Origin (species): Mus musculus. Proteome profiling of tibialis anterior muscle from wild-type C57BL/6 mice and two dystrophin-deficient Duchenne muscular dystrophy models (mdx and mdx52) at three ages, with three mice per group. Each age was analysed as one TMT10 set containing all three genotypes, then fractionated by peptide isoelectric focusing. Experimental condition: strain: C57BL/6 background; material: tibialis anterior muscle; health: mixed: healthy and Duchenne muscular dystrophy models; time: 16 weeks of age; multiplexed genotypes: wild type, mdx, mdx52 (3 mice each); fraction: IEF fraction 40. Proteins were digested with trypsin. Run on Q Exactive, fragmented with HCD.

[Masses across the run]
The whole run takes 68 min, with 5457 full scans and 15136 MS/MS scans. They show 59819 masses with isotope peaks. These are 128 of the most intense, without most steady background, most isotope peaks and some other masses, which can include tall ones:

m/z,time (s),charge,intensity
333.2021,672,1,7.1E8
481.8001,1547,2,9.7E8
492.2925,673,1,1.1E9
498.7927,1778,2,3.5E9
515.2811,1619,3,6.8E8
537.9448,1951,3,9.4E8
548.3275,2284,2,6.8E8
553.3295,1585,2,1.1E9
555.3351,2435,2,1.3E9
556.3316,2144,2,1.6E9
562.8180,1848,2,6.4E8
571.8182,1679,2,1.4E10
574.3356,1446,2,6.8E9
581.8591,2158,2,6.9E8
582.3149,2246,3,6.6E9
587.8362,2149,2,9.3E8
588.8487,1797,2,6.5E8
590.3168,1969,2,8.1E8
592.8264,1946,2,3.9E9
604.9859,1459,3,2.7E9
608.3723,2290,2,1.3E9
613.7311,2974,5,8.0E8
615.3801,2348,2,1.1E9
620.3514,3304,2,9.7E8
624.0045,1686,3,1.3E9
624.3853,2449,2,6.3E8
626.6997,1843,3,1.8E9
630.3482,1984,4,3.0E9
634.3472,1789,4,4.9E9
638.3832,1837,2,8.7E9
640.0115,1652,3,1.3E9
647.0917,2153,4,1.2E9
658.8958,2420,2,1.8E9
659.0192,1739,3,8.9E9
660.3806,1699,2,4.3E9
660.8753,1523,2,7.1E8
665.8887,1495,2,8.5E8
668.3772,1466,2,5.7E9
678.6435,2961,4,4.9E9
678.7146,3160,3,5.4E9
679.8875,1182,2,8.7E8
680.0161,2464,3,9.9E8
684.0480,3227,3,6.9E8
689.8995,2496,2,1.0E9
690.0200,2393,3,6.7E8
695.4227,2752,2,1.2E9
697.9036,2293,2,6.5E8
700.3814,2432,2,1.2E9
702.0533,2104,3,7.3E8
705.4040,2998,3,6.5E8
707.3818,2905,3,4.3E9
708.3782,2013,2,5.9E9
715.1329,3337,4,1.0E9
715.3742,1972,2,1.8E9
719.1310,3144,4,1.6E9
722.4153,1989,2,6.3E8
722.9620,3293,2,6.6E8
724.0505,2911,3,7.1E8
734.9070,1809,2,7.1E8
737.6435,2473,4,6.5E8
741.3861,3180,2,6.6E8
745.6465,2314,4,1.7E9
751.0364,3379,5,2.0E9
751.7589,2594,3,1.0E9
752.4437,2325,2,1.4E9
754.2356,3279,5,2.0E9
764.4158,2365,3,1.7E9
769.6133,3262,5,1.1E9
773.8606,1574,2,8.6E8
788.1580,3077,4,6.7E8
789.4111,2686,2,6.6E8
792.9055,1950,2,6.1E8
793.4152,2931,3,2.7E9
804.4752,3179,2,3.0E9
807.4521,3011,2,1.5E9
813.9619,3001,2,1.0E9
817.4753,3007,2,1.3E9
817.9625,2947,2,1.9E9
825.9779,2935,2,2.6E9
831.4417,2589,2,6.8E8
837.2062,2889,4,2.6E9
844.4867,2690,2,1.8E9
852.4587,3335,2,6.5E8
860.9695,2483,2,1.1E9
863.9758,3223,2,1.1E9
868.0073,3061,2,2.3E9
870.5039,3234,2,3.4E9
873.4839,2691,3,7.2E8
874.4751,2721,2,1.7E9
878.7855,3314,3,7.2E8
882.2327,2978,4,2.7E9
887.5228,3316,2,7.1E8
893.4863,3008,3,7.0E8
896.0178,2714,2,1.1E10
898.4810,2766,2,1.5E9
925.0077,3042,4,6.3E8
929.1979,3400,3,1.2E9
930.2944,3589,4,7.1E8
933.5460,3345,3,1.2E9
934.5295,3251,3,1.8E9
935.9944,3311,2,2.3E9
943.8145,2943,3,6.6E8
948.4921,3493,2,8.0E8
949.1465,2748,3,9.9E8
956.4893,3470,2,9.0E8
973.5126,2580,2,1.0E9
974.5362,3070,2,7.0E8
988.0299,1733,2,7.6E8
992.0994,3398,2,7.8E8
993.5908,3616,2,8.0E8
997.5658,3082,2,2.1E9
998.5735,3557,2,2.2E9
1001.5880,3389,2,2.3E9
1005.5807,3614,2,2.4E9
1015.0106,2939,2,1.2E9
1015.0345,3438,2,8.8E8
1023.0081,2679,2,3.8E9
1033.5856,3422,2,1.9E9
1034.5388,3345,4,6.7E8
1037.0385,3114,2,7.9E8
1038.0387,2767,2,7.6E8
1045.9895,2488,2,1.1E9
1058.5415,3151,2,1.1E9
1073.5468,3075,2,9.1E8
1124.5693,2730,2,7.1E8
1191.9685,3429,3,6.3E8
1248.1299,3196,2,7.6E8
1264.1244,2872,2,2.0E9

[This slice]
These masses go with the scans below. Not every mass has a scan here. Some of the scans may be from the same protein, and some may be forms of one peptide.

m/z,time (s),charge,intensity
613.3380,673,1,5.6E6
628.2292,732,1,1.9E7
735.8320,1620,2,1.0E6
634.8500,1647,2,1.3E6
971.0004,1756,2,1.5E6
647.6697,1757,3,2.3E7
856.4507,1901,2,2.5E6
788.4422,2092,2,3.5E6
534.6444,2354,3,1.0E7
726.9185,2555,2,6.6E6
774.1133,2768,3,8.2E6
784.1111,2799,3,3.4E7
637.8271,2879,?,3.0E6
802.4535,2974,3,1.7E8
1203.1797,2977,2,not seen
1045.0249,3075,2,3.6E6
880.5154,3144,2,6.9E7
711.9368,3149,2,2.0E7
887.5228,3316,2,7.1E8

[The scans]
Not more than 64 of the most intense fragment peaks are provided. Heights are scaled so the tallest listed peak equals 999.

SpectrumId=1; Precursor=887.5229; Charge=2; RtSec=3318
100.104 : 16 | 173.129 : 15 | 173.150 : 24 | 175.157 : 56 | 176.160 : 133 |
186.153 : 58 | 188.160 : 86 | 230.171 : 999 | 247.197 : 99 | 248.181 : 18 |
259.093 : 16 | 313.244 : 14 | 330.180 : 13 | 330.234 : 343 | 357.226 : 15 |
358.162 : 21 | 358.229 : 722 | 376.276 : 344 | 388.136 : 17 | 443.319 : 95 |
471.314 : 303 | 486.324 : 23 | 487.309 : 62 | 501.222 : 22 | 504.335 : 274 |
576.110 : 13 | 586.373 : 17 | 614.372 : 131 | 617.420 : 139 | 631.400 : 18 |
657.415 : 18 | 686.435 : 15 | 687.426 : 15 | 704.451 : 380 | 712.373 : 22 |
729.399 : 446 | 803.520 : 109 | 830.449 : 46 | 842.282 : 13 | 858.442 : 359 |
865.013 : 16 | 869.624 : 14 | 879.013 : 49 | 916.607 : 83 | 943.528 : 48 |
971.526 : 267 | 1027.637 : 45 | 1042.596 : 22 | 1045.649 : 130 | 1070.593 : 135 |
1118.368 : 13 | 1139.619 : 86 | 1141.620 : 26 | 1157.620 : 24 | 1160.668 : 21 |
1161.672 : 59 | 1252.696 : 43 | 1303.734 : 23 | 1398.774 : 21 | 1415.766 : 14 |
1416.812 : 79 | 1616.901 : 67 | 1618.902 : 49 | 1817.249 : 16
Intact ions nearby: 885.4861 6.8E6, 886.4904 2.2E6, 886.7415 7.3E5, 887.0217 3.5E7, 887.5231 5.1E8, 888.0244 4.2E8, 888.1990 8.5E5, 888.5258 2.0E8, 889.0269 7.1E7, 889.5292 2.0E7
Matched peaks: 376.276 y1 +K[TMT6plex], 504.335 y2 +Q, 617.420 y3 +L, 704.451 y4 +S, 803.520 y5 +V, 916.607 y6 +L, 1045.649 y7 +E, 1160.668 y8 +D, 1303.734 y9 +E[Methyl], 1416.812 y10 +L, 358.229 b1 +[TMT6plex]-Q, 471.314 b2 +L, 614.372 b3 +E[Methyl], 729.399 b4 +D, 858.442 b5 +E, 971.526 b6 +L, 1070.593 b7 +V, 1157.620 b8 +S, 1398.774 b10 +LQ, 486.324 y2-H2O, 487.309 y2-NH3, 686.435 y4-H2O, 687.426 y4-NH3, 1027.637 y7-H2O, 712.373 b4-NH3, 1139.619 b8-H2O, 1252.696 b9-H2O, 330.234 a1, 443.319 a2, 586.373 a3, 830.449 a5, 943.528 a6, 1042.596 a7, 879.013 p-NH3++, 259.093 E[Methyl]D internal, 358.162 DEL internal, 388.136 E[Methyl]DE internal, 501.222 LE[Methyl]DE internal, 230.171 tag ion
Plausible peptides:
  [TMT6plex]-QLE[Methyl]DELVSLQK[TMT6plex], fairly confident

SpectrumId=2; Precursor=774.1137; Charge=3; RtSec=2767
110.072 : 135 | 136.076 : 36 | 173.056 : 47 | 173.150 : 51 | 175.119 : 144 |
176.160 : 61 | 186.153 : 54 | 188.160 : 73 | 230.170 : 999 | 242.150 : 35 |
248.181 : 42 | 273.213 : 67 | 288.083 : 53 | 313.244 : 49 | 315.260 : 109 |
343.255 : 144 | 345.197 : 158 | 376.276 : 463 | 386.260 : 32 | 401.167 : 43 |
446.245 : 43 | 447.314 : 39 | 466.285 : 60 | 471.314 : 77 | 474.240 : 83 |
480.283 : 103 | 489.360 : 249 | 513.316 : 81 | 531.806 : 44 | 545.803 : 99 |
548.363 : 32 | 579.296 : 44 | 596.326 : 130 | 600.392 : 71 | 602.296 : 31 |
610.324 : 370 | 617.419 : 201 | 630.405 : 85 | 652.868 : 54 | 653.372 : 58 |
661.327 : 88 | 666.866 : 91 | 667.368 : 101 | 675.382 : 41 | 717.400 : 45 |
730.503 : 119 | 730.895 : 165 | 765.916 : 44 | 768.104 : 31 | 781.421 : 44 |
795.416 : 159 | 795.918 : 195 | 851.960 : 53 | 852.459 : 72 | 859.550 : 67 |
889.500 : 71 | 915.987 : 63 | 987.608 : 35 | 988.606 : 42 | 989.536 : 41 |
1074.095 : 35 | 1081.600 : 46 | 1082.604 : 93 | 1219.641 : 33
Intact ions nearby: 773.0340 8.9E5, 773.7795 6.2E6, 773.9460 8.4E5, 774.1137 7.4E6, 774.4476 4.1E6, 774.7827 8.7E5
Matched peaks: 376.276 y1 +K[TMT6plex], 489.360 y2 +L, 617.419 y3 +Q, 730.503 y4 +I, 859.550 y5 +E, 987.608 y6 +Q, 345.197 b1 +[TMT6plex]-D, 474.240 b2 +E, 600.392 y3-NH3, 446.245 a2, 768.104 p-H2O+++, 230.170 tag ion, 988.606 y6 M+1
Plausible peptides:
  [TMT6plex]-DEEK[TMT6plex]MELQEIQLK[TMT6plex], tentative
  [TMT6plex]-DEEK[TMT6plex]MEIQEIQLK[TMT6plex], tentative
The sequence fits with Ile and with Leu.

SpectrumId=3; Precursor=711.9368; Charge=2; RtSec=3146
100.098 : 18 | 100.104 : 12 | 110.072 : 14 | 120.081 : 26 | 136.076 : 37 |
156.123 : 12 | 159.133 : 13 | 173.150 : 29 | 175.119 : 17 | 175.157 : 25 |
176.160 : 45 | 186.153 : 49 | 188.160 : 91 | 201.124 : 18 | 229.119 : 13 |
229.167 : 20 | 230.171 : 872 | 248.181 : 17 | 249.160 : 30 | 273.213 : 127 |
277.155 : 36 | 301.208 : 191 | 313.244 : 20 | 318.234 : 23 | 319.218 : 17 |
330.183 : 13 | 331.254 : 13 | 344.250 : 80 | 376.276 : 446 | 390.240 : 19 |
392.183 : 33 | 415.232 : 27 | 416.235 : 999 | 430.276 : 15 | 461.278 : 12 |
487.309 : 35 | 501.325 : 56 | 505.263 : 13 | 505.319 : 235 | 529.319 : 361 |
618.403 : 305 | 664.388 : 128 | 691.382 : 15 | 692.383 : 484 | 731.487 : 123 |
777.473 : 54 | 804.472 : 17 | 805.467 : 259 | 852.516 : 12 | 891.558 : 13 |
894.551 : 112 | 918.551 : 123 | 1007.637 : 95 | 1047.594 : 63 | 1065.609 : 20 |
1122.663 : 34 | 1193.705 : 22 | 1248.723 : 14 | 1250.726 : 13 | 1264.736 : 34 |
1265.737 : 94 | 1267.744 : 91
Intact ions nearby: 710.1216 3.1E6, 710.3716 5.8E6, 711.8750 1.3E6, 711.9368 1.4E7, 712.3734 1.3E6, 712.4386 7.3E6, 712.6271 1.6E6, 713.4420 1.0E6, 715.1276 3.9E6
Matched peaks: 376.276 y1 +K[TMT6plex], 505.319 y2 +E, 618.403 y3 +L, 731.487 y4 +I, 894.551 y5 +Y, 1007.637 y6 +L, 1122.663 y7 +D, 301.208 b1 +[TMT6plex]-A, 416.235 b2 +D, 529.319 b3 +L, 692.383 b4 +Y, 805.467 b5 +I, 918.551 b6 +L, 1047.594 b7 +E, 487.309 y2-H2O, 273.213 a1, 501.325 a3, 664.388 a4, 777.473 a5, 201.124 DL-CO internal, 229.119 DL internal, 249.160 LY-CO internal, 277.155 LY internal, 390.240 LYI internal, 392.183 DLY internal, 505.263 DLYI internal, 136.076 immonium Y, 230.171 tag ion
Plausible peptides:
  [TMT6plex]-ADLYILEK[TMT6plex], confident

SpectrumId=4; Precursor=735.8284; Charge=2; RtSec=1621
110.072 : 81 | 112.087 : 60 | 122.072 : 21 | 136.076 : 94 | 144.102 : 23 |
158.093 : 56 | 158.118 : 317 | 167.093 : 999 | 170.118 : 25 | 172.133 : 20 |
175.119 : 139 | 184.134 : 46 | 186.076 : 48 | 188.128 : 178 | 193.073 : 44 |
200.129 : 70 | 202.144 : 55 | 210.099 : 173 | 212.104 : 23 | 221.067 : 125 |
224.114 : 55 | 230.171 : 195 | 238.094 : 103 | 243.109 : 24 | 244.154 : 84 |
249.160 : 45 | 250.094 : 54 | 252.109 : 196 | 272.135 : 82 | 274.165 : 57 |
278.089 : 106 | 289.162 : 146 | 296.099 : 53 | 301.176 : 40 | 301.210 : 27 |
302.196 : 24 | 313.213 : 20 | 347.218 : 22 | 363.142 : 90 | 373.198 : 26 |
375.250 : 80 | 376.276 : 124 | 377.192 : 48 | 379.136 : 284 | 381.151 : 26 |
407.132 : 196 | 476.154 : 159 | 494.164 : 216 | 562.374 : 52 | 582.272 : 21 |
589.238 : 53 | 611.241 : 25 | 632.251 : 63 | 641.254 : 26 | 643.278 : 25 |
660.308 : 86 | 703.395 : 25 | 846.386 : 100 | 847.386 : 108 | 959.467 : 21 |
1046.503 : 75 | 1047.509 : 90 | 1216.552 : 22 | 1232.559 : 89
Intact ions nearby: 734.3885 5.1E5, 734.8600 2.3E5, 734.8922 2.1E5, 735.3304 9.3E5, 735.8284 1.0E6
Matched peaks: -
Plausible peptides: no peptide assigned

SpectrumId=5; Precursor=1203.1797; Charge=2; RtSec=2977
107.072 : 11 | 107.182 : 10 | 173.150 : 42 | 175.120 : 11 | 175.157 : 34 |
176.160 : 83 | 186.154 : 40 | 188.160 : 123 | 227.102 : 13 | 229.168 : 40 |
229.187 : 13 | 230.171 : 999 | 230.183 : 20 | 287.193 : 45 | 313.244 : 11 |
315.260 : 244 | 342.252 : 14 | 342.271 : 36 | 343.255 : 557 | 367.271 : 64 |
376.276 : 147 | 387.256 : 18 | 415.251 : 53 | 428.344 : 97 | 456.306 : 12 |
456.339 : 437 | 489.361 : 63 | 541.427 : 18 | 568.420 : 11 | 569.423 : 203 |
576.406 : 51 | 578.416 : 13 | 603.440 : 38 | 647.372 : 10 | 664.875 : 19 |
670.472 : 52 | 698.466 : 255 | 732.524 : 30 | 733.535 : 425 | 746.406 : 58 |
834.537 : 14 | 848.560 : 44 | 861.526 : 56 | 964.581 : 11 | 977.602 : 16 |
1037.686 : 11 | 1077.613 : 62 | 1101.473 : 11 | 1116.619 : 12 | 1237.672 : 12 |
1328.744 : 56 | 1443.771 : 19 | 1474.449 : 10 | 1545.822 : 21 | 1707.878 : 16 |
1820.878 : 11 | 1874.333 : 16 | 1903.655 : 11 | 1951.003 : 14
Matched peaks: 376.276 y1 +K[TMT6plex], 733.535 y2 +K[TMT6plex], 848.560 y3 +D, 977.602 y4 +E, 1328.744 y7 +TSY, 664.875 y7++, 1443.771 y8 +D, 1707.878 y10 +YT, 343.255 b1 +[TMT6plex]-L, 456.339 b2 +L, 569.423 b3 +L, 698.466 b4 +E, 861.526 b5 +Y, 1077.613 b7 +TD, 315.260 a1, 428.344 a2, 541.427 a3, 670.472 a4, 230.171 tag ion
Plausible peptides:
  [TMT6plex]-LLLEYTDTSYEDK[TMT6plex]K[TMT6plex], confident

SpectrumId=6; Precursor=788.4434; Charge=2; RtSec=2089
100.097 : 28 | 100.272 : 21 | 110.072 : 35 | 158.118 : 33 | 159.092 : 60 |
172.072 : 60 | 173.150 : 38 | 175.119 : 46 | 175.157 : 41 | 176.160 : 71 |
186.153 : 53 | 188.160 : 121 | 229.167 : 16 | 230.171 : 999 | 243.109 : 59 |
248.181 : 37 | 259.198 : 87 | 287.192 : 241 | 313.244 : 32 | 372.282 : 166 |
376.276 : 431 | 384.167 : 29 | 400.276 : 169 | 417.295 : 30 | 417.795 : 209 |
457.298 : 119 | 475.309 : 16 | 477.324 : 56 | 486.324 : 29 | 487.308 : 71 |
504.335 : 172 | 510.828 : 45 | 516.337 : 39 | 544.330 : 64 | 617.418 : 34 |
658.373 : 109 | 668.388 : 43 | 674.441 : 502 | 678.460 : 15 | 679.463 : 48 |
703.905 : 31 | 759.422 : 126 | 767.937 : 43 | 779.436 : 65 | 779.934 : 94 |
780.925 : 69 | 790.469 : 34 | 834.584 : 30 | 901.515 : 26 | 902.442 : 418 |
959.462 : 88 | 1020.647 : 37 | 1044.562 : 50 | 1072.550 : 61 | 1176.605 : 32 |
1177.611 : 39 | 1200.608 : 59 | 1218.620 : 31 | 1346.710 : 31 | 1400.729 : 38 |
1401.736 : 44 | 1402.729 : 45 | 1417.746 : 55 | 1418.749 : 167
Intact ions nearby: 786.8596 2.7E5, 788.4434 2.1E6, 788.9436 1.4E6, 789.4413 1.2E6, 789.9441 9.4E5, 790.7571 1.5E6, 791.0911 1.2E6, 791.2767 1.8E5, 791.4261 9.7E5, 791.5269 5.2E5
Matched peaks: 376.276 y1 +K[TMT6plex], 504.335 y2 +Q, 617.418 y3 +L, 674.441 y4 +G, 1176.605 y9, 287.192 b1 +[TMT6plex]-G, 400.276 b2 +L, 457.298 b3 +G, 544.330 b4 +S, 658.373 b5 +N, 902.442 b7 +ED, 959.462 b8 +G, 1072.550 b9 +L, 1200.608 b10 +Q, 486.324 y2-H2O, 487.308 y2-NH3, 259.198 a1, 372.282 a2, 516.337 a4, 779.436 p-H2O++, 779.934 p-NH3++, 230.171 tag ion, 1177.611 y9 M+1
Plausible peptides:
  [TMT6plex]-GLGSNEDGLQK[TMT6plex], confident

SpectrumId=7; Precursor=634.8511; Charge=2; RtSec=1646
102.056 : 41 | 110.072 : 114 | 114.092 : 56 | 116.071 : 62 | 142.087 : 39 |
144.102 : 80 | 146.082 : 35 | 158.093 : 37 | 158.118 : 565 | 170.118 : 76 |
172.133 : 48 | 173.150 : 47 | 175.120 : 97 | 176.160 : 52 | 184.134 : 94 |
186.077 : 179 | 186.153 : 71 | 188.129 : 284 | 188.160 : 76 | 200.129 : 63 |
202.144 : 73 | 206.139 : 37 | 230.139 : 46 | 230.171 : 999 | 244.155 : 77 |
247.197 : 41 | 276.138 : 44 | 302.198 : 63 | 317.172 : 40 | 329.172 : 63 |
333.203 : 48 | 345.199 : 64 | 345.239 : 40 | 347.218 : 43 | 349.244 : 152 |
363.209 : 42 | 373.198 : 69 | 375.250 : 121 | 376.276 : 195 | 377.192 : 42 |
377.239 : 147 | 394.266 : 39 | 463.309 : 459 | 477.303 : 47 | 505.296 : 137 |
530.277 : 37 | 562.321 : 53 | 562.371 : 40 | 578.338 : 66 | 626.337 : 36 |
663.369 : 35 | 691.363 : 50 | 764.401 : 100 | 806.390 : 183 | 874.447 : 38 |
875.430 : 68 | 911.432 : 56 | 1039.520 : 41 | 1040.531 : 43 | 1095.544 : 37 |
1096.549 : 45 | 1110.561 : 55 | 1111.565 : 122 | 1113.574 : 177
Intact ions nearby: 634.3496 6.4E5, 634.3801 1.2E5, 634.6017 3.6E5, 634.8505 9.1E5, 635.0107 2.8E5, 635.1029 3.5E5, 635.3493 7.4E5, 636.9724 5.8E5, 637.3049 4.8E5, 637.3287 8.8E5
Matched peaks: 376.276 y1 +K[TMT6plex], 463.309 y2 +S, 578.338 y3 +N[Deamidated], 764.401 y5 +GE, 377.239 b1 +[TMT6plex]-F, 505.296 b2 +Q, 562.321 b3 +G, 691.363 b4 +E, 806.390 b5 +N[Deamidated], 874.447 y6-H2O, 875.430 y6-NH3, 349.244 a1, 477.303 a2, 663.369 a4, 626.337 p-NH3++, 102.056 immonium E, 230.171 tag ion
Plausible peptides:
  [TMT6plex]-FQGEN[Deamidated]SK[TMT6plex], confident

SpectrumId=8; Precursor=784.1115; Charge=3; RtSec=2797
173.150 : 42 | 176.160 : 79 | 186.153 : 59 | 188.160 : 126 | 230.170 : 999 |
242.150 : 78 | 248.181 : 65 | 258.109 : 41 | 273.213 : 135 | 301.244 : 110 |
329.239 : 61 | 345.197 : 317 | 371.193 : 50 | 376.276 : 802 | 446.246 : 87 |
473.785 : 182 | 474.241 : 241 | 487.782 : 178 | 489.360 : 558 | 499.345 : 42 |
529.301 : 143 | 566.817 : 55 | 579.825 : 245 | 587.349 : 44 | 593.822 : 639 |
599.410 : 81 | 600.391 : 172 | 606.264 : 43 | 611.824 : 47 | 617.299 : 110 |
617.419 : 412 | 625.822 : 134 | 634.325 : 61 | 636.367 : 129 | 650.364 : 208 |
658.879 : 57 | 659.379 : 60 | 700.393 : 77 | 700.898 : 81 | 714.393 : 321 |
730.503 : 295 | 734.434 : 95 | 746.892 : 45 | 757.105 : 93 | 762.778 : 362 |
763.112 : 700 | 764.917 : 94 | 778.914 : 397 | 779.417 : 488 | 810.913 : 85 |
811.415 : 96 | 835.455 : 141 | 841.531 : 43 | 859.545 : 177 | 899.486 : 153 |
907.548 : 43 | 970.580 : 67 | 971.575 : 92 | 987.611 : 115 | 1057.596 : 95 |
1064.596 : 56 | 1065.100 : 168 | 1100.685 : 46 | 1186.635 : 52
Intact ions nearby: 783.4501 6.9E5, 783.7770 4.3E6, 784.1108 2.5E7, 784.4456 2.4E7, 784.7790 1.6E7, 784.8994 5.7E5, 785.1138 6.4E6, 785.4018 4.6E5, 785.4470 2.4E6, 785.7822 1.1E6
Matched peaks: 376.276 y1 +K[TMT6plex], 489.360 y2 +L, 617.419 y3 +Q, 730.503 y4 +I, 859.545 y5 +E, 987.611 y6 +Q, 1100.685 y7 +L, 345.197 b1 +[TMT6plex]-D, 474.241 b2 +E, 617.299 b3 +E[Methyl], 487.782 b4++ +K[TMT6plex], 625.822 b6++ +M[Oxidation]E, 810.913 b9++ +LQE, 599.410 y3-H2O, 600.391 y3-NH3, 841.531 y5-H2O, 970.580 y6-NH3, 1057.596 b5-CH4SO, 1186.635 b6-CH4SO, 446.246 a2, 762.778 p-CH4SO+++, 371.193 ELQ internal, 230.170 tag ion, 763.112 p-CH4SO+++ M+1, 811.415 b9++ M+1
Plausible peptides:
  [TMT6plex]-DEE[Methyl]K[TMT6plex]M[Oxidation]ELQEIQLK[TMT6plex], tentative
  [TMT6plex]-DEE[Methyl]K[TMT6plex]M[Oxidation]EIQEIQLK[TMT6plex], tentative
The sequence fits with Ile and with Leu.

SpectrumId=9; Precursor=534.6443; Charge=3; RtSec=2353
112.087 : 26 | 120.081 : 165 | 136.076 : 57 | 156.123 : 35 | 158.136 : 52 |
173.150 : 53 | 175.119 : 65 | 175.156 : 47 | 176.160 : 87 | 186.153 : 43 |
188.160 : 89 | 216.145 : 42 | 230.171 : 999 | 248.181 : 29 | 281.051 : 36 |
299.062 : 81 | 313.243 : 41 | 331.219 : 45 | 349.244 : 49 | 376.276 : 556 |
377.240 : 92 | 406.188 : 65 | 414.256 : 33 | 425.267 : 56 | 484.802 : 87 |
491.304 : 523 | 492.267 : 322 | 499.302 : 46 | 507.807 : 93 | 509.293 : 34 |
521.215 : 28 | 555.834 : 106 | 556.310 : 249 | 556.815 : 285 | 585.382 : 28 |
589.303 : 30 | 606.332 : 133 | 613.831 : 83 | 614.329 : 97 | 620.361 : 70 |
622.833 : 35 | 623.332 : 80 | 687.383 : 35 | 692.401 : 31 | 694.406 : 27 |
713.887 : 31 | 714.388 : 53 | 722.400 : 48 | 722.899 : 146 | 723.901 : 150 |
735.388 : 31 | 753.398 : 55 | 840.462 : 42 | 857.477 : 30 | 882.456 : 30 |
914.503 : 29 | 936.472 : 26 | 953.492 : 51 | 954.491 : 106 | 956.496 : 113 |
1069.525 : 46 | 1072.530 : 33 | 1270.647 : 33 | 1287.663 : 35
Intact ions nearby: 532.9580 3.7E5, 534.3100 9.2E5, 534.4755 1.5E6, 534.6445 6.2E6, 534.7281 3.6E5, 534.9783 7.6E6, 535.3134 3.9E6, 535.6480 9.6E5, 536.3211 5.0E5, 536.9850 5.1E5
Matched peaks: 376.276 y1 +K[TMT6plex], 491.304 y2 +D, 606.332 y3 +N[Deamidated], 753.398 y4 +F, 555.834 y5++ +K[TMT6plex], 377.240 b1 +[TMT6plex]-F, 492.267 b2 +D, 425.267 b3++ +K[TMT6plex], 556.310 b5++ +FN[Deamidated], 613.831 b6++ +D, 589.303 y3-NH3, 735.388 y4-H2O, 349.244 a1, 620.361 DK[TMT6plex]F internal, 120.081 immonium F, 230.171 tag ion, 556.815 b5++ M+1, 614.329 b6++ M+1
Plausible peptides:
  [TMT6plex]-FDK[TMT6plex]FN[Deamidated]DK[TMT6plex], confident

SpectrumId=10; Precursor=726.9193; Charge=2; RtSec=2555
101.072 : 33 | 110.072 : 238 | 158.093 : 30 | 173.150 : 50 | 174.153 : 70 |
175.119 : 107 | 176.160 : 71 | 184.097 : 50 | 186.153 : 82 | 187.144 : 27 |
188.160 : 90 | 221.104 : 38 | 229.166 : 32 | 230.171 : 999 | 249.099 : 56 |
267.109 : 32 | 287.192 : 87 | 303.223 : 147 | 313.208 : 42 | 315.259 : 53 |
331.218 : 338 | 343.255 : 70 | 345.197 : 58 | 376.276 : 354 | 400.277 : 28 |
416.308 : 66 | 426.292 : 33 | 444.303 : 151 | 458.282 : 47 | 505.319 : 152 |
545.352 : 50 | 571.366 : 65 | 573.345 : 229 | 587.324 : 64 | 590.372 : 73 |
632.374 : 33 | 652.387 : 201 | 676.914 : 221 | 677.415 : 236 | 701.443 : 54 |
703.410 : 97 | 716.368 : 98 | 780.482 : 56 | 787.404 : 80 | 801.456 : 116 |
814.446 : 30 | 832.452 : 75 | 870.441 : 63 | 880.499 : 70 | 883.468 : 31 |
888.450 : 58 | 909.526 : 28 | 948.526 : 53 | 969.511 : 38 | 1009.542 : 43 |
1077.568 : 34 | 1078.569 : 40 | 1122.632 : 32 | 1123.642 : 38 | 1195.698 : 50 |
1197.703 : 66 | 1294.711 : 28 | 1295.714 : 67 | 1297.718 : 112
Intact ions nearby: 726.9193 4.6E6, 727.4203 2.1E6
Matched peaks: 376.276 y1 +K[TMT6plex], 505.319 y2 +E, 652.387 y3 +F, 880.499 y4 +K[Succinyl], 1009.542 y5 +E, 1122.632 y6 +I, 331.218 b1 +[TMT6plex]-T, 444.303 b2 +I, 573.345 b3 +E, 801.456 b4 +K[Succinyl], 948.526 b5 +F, 1077.568 b6 +E, 426.292 b2-H2O, 303.223 a1, 416.308 a2, 545.352 a3, 230.171 tag ion, 1078.569 b6 M+1, 1123.642 y6 M+1
Plausible peptides:
  [TMT6plex]-TIEK[Succinyl]FEK[TMT6plex], fairly confident

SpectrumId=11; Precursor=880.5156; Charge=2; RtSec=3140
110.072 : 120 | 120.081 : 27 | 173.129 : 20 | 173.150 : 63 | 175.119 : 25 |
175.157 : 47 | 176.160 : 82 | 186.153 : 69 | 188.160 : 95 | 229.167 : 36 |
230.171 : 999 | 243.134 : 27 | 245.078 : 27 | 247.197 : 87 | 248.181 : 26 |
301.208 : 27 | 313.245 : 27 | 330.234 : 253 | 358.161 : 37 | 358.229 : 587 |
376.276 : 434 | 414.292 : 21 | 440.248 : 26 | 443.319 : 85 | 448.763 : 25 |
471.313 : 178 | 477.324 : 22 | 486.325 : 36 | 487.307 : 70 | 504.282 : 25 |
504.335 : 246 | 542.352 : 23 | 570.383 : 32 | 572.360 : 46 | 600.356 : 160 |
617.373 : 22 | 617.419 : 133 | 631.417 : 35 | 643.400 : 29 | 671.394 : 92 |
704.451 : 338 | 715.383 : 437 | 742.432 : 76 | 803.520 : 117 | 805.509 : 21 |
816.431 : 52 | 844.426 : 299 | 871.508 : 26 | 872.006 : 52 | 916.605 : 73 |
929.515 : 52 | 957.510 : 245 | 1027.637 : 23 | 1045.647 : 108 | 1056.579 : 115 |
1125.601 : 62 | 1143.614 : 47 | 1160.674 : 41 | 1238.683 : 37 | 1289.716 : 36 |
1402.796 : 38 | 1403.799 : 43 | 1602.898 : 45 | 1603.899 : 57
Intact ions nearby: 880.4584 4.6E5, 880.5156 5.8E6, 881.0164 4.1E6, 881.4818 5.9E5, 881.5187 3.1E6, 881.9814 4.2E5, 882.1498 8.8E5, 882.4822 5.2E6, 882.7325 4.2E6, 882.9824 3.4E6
Against scan 1, this peptide measures about 14.01 Da lighter. Recurring here: scan 1's y1, y2, y3, y4, y5, y6, y7 and y8. Shifted by that mass: scan 1's b3 to 600.356, b4 to 715.383, b5 to 844.426, b6 to 957.510, b7 to 1056.579.
Matched peaks: 376.276 y1 +K[TMT6plex], 504.335 y2 +Q, 617.419 y3 +L, 704.451 y4 +S, 803.520 y5 +V, 916.605 y6 +L, 1045.647 y7 +E, 1160.674 y8 +D, 1289.716 y9 +E, 1402.796 y10 +L, 358.229 b1 +[TMT6plex]-Q, 471.313 b2 +L, 600.356 b3 +E, 715.383 b4 +D, 844.426 b5 +E, 957.510 b6 +L, 1056.579 b7 +V, 1143.614 b8 +S, 486.325 y2-H2O, 487.307 y2-NH3, 1027.637 y7-H2O, 1125.601 b8-H2O, 1238.683 b9-H2O, 330.234 a1, 443.319 a2, 572.360 a3, 816.431 a5, 929.515 a6, 871.508 p-H2O++, 872.006 p-NH3++, 243.134 LE internal, 245.078 ED internal, 358.161 LED internal, 230.171 tag ion, 1403.799 y10 M+1
Plausible peptides:
  [TMT6plex]-QLEDELVSLQK[TMT6plex], confident

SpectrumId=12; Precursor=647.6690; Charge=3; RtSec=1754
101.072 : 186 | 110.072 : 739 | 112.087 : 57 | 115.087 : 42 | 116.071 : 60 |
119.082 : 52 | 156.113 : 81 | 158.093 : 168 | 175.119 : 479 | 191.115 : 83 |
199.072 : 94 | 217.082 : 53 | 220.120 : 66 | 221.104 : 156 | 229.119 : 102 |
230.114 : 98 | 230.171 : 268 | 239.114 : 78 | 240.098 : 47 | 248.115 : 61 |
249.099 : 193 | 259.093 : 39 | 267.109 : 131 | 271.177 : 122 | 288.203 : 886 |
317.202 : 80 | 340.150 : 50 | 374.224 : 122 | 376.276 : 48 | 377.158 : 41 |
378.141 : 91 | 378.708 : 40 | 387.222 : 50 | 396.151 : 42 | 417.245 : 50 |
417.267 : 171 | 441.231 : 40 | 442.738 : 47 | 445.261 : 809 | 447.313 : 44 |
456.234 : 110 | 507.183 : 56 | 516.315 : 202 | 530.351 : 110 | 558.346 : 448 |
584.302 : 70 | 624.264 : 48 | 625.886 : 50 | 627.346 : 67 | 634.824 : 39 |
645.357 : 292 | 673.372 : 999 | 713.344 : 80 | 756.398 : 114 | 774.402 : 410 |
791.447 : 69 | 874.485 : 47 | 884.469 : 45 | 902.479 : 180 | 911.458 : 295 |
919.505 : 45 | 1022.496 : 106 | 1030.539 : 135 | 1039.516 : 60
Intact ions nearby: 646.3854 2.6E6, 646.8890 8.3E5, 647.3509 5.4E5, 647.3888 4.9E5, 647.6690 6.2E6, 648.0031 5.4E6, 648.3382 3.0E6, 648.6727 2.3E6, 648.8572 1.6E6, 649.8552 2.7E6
Matched peaks: 175.119 y1 +R, 288.203 y2 +L, 417.245 y3 +E, 516.315 y4 +V, 645.357 y5 +E, 774.402 y6 +E, 911.458 y7 +H, 456.234 y7++, 1039.516 y8 +Q, 317.202 b1 +[TMT6plex]-S, 374.224 b2 +G, 445.261 b3 +A, 558.346 b4 +I, 673.372 b5 +D, 902.479 b7 +TQ, 1030.539 b8 +Q, 584.302 b9++ +H, 713.344 b11++ +EE, 158.093 y1-NH3, 271.177 y2-NH3, 627.346 y5-H2O, 1022.496 y8-NH3, 884.469 b7-H2O, 417.267 a3, 530.351 a4, 874.485 a7, 199.072 DT-H2O internal, 217.082 DT internal, 229.119 ID internal, 230.114 TQ internal, 239.114 HE-CO internal, 249.099 HE-H2O internal, 259.093 EE internal, 267.109 HE internal, 378.141 HEE-H2O internal, 396.151 HEE internal, 101.072 immonium Q, 110.072 immonium H, 112.087 immonium R-NH3, 230.171 tag ion
Plausible peptides:
  [TMT6plex]-SGAIDTQQHEEVELR, confident

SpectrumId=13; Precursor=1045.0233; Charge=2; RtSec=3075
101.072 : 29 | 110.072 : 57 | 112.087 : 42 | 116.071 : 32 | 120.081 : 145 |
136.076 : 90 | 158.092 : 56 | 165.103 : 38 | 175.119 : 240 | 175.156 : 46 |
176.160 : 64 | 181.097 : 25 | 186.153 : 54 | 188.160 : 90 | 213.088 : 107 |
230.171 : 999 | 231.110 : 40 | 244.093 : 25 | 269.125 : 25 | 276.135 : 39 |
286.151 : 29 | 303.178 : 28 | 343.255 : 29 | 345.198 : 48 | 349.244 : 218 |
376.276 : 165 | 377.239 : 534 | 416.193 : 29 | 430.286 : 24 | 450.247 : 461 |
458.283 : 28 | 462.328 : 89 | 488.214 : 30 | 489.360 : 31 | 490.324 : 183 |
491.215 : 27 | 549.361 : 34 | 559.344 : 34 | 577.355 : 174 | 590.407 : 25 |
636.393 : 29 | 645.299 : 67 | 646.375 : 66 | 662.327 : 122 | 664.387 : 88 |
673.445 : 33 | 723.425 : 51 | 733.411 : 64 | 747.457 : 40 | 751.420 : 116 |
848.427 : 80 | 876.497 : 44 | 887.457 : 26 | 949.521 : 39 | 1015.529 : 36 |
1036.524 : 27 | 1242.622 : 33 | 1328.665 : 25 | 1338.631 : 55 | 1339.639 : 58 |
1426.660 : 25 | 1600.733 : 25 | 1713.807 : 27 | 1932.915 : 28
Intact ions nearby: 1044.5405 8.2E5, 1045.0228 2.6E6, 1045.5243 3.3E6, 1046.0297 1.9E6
Matched peaks: 175.119 y1 +R, 303.178 y2 +Q, 450.247 y3 +F, 662.327 y5 +PD, 848.427 y7 +SV, 1338.631 y11, 377.239 b1 +[TMT6plex]-F, 490.324 b2 +I, 577.355 b3 +S, 664.387 b4 +S, 751.420 b5 +S, 949.521 b7 +PT, 1328.665 b10 +YES, 158.092 y1-NH3, 286.151 y2-NH3, 645.299 y5-NH3, 559.344 b3-H2O, 646.375 b4-H2O, 733.411 b5-H2O, 349.244 a1, 462.328 a2, 549.361 a3, 636.393 a4, 723.425 a5, 1036.524 p-NH3++, 213.088 PD internal, 276.135 FQ internal, 488.214 PDFQ internal, 491.215 PTYE internal, 101.072 immonium Q, 112.087 immonium R-NH3, 120.081 immonium F, 136.076 immonium Y, 230.171 tag ion, 1339.639 y11 M+1
Plausible peptides:
  [TMT6plex]-FISSSPTYESVPDFQR, confident

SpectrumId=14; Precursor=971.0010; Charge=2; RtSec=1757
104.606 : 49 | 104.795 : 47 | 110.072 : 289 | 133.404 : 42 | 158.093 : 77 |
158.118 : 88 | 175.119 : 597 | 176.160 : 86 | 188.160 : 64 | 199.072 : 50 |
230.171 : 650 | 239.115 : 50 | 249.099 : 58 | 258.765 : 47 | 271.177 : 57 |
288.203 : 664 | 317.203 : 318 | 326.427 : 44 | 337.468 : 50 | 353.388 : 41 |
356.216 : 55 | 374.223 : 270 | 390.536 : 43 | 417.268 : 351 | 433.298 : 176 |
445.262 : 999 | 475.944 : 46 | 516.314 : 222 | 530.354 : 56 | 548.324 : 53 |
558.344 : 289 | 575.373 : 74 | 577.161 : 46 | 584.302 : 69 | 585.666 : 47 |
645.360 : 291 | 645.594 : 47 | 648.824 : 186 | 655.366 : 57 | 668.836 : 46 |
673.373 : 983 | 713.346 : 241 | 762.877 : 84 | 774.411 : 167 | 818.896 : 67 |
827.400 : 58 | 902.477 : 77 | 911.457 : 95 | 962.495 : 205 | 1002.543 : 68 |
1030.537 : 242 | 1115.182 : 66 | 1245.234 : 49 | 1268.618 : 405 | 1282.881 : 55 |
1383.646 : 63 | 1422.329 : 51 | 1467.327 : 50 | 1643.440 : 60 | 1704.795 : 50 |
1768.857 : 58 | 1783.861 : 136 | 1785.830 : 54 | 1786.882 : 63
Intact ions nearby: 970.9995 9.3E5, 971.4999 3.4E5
The same neutral mass as scan 12, at another charge and at about the same time. The peaks in common include scan 12's b8, b9++, b11++, y1, y2, y4, y5 and y7.
Matched peaks: 175.119 y1 +R, 288.203 y2 +L, 516.314 y4 +VE, 645.360 y5 +E, 911.457 y7 +HE, 1268.618 y10 +TQQ, 1383.646 y11 +D, 317.203 b1 +[TMT6plex]-S, 374.223 b2 +G, 445.262 b3 +A, 558.344 b4 +I, 673.373 b5 +D, 902.477 b7 +TQ, 1030.537 b8 +Q, 584.302 b9++ +H, 648.824 b10++ +E, 713.346 b11++ +E, 762.877 b12++ +V, 827.400 b13++ +E, 158.093 y1-NH3, 271.177 y2-NH3, 356.216 b2-H2O, 655.366 b5-H2O, 417.268 a3, 530.354 a4, 1002.543 a8, 110.072 immonium H, 230.171 tag ion
Plausible peptides:
  [TMT6plex]-SGAIDTQQHEEVELR, confident

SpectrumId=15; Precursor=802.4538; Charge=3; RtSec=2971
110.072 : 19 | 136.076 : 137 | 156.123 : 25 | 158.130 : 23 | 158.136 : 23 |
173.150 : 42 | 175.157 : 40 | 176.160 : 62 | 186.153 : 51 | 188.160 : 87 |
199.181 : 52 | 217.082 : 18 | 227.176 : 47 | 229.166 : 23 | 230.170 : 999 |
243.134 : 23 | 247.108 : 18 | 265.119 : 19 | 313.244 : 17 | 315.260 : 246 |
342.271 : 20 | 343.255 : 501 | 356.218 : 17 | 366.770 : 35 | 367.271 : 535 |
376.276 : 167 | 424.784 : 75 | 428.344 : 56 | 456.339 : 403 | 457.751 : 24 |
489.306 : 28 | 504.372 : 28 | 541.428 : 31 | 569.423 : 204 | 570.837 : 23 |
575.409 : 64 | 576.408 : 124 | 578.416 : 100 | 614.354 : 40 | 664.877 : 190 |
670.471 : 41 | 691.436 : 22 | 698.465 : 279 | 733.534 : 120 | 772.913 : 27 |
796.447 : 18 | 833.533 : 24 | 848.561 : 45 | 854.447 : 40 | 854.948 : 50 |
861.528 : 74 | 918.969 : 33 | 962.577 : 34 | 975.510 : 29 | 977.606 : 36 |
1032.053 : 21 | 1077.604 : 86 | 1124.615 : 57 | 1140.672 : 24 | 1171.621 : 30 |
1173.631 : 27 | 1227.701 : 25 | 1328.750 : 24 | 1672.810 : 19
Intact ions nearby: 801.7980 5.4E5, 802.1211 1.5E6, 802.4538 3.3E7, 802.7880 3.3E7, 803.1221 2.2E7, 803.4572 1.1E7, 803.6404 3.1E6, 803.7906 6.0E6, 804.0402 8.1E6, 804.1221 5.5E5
The same neutral mass as scan 5, in a different charge state and at about the same time. The peaks in common include scan 5's b5, b7, y1, y2, y3, y4, y7 and y7++.
Matched peaks: 376.276 y1 +K[TMT6plex], 733.534 y2 +K[TMT6plex], 367.271 y2++, 848.561 y3 +D, 424.784 y3++, 977.606 y4 +E, 489.306 y4++, 1140.672 y5 +Y, 570.837 y5++, 1227.701 y6 +S, 614.354 y6++, 1328.750 y7 +T, 664.877 y7++, 772.913 y9++ +TD, 854.447 y10++ +Y, 918.969 y11++ +E, 975.510 y12++ +L, 1032.053 y13++ +L, 343.255 b1 +[TMT6plex]-L, 456.339 b2 +L, 569.423 b3 +L, 698.465 b4 +E, 861.528 b5 +Y, 962.577 b6 +T, 1077.604 b7 +D, 1672.810 b12, 315.260 a1, 428.344 a2, 541.428 a3, 670.471 a4, 833.533 a5, 796.447 p-H2O+++, 199.181 LL-CO internal, 217.082 TD internal, 227.176 LL internal, 243.134 LE internal, 247.108 YT-H2O internal, 265.119 YT internal, 356.218 LLE internal, 136.076 immonium Y, 230.170 tag ion, 854.948 y10++ M+1
Plausible peptides:
  [TMT6plex]-LLLEYTDTSYEDK[TMT6plex]K[TMT6plex], confident

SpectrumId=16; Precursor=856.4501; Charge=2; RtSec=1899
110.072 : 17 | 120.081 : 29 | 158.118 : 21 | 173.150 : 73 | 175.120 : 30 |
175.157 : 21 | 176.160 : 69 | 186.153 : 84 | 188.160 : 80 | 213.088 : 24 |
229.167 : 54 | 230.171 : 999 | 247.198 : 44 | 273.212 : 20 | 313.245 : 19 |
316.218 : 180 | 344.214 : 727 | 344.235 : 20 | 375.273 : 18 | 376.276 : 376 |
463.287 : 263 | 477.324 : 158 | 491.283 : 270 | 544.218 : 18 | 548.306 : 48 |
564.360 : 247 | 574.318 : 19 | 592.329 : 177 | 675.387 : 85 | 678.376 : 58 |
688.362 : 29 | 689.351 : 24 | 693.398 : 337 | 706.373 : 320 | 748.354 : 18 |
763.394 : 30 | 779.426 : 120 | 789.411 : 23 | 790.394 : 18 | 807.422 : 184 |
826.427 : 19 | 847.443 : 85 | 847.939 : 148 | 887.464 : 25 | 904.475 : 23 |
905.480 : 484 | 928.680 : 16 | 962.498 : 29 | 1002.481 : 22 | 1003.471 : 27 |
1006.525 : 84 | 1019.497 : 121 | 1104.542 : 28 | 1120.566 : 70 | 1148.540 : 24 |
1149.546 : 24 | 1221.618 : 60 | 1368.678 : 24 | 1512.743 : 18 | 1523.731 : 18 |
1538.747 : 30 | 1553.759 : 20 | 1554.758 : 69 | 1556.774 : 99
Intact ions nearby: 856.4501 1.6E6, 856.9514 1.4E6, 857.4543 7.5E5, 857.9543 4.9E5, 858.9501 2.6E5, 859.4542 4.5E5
Matched peaks: 376.276 y1 +K[TMT6plex], 477.324 y2 +T, 564.360 y3 +S, 693.398 y4 +E, 905.480 y6 +PD, 1006.525 y7 +T, 1120.566 y8 +N, 1221.618 y9 +T, 1368.678 y10 +F, 344.214 b1 +[TMT6plex]-N, 491.283 b2 +F, 592.329 b3 +T, 706.373 b4 +N, 807.422 b5 +T, 904.475 b6 +P, 1019.497 b7 +D, 1148.540 b8 +E, 675.387 y4-H2O, 574.318 b3-H2O, 688.362 b4-H2O, 689.351 b4-NH3, 789.411 b5-H2O, 790.394 b5-NH3, 1002.481 b7-NH3, 316.218 a1, 463.287 a2, 678.376 a4, 779.426 a5, 847.443 p-H2O++, 847.939 p-NH3++, 213.088 PD internal, 120.081 immonium F, 230.171 tag ion, 1149.546 b8 M+1
Plausible peptides:
  [TMT6plex]-NFTNTPDESTK[TMT6plex], confident

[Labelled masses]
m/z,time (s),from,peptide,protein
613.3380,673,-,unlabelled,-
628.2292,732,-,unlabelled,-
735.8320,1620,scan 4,unlabelled,-
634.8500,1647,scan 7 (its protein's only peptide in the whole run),[TMT6plex]-FQGEN[Deamidated]SK[TMT6plex],Ccdc124 (rests on one peptide)
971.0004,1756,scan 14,[TMT6plex]-SGAIDTQQHEEVELR,Ank1
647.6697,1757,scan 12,[TMT6plex]-SGAIDTQQHEEVELR,Ank1
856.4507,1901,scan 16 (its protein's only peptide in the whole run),[TMT6plex]-NFTNTPDESTK[TMT6plex],Impact (rests on one peptide)
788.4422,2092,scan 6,[TMT6plex]-GLGSNEDGLQK[TMT6plex],Trim47
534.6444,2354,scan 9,[TMT6plex]-FDK[TMT6plex]FN[Deamidated]DK[TMT6plex],Ampd1
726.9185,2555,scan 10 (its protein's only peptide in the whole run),[TMT6plex]-TIEK[Succinyl]FEK[TMT6plex],Eef1a2 (or a close relative) (rests on one peptide)
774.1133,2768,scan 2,[TMT6plex]-DEEK[TMT6plex]MELQEIQLK[TMT6plex] (I or L uncertain),Tpm1 (or a close relative)
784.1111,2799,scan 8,[TMT6plex]-DEE[Methyl]K[TMT6plex]M[Oxidation]ELQEIQLK[TMT6plex] (I or L uncertain),Tpm1 (or a close relative)
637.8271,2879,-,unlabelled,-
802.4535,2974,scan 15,[TMT6plex]-LLLEYTDTSYEDK[TMT6plex]K[TMT6plex],Gstm2
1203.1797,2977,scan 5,[TMT6plex]-LLLEYTDTSYEDK[TMT6plex]K[TMT6plex],Gstm2
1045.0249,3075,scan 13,[TMT6plex]-FISSSPTYESVPDFQR,Ampd1
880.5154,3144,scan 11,[TMT6plex]-QLEDELVSLQK[TMT6plex],Tpm1
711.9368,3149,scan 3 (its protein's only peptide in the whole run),[TMT6plex]-ADLYILEK[TMT6plex],Tefm (rests on one peptide)
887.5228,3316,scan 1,[TMT6plex]-QLE[Methyl]DELVSLQK[TMT6plex],Tpm1

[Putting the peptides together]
- Scans 1, 2, 8 and 11: 2 peptides of Tropomyosin alpha-1 chain (Tpm1, P58771). These scans cover residues 38-48 and 137-149 of its 284 residues. 1 of the peptides could also come from a close relative.
- Scans 9 and 13: 2 peptides of AMP deaminase 1 (Ampd1, Q3V1D3). These scans cover residues 100-115 and 370-376 of its 745 residues.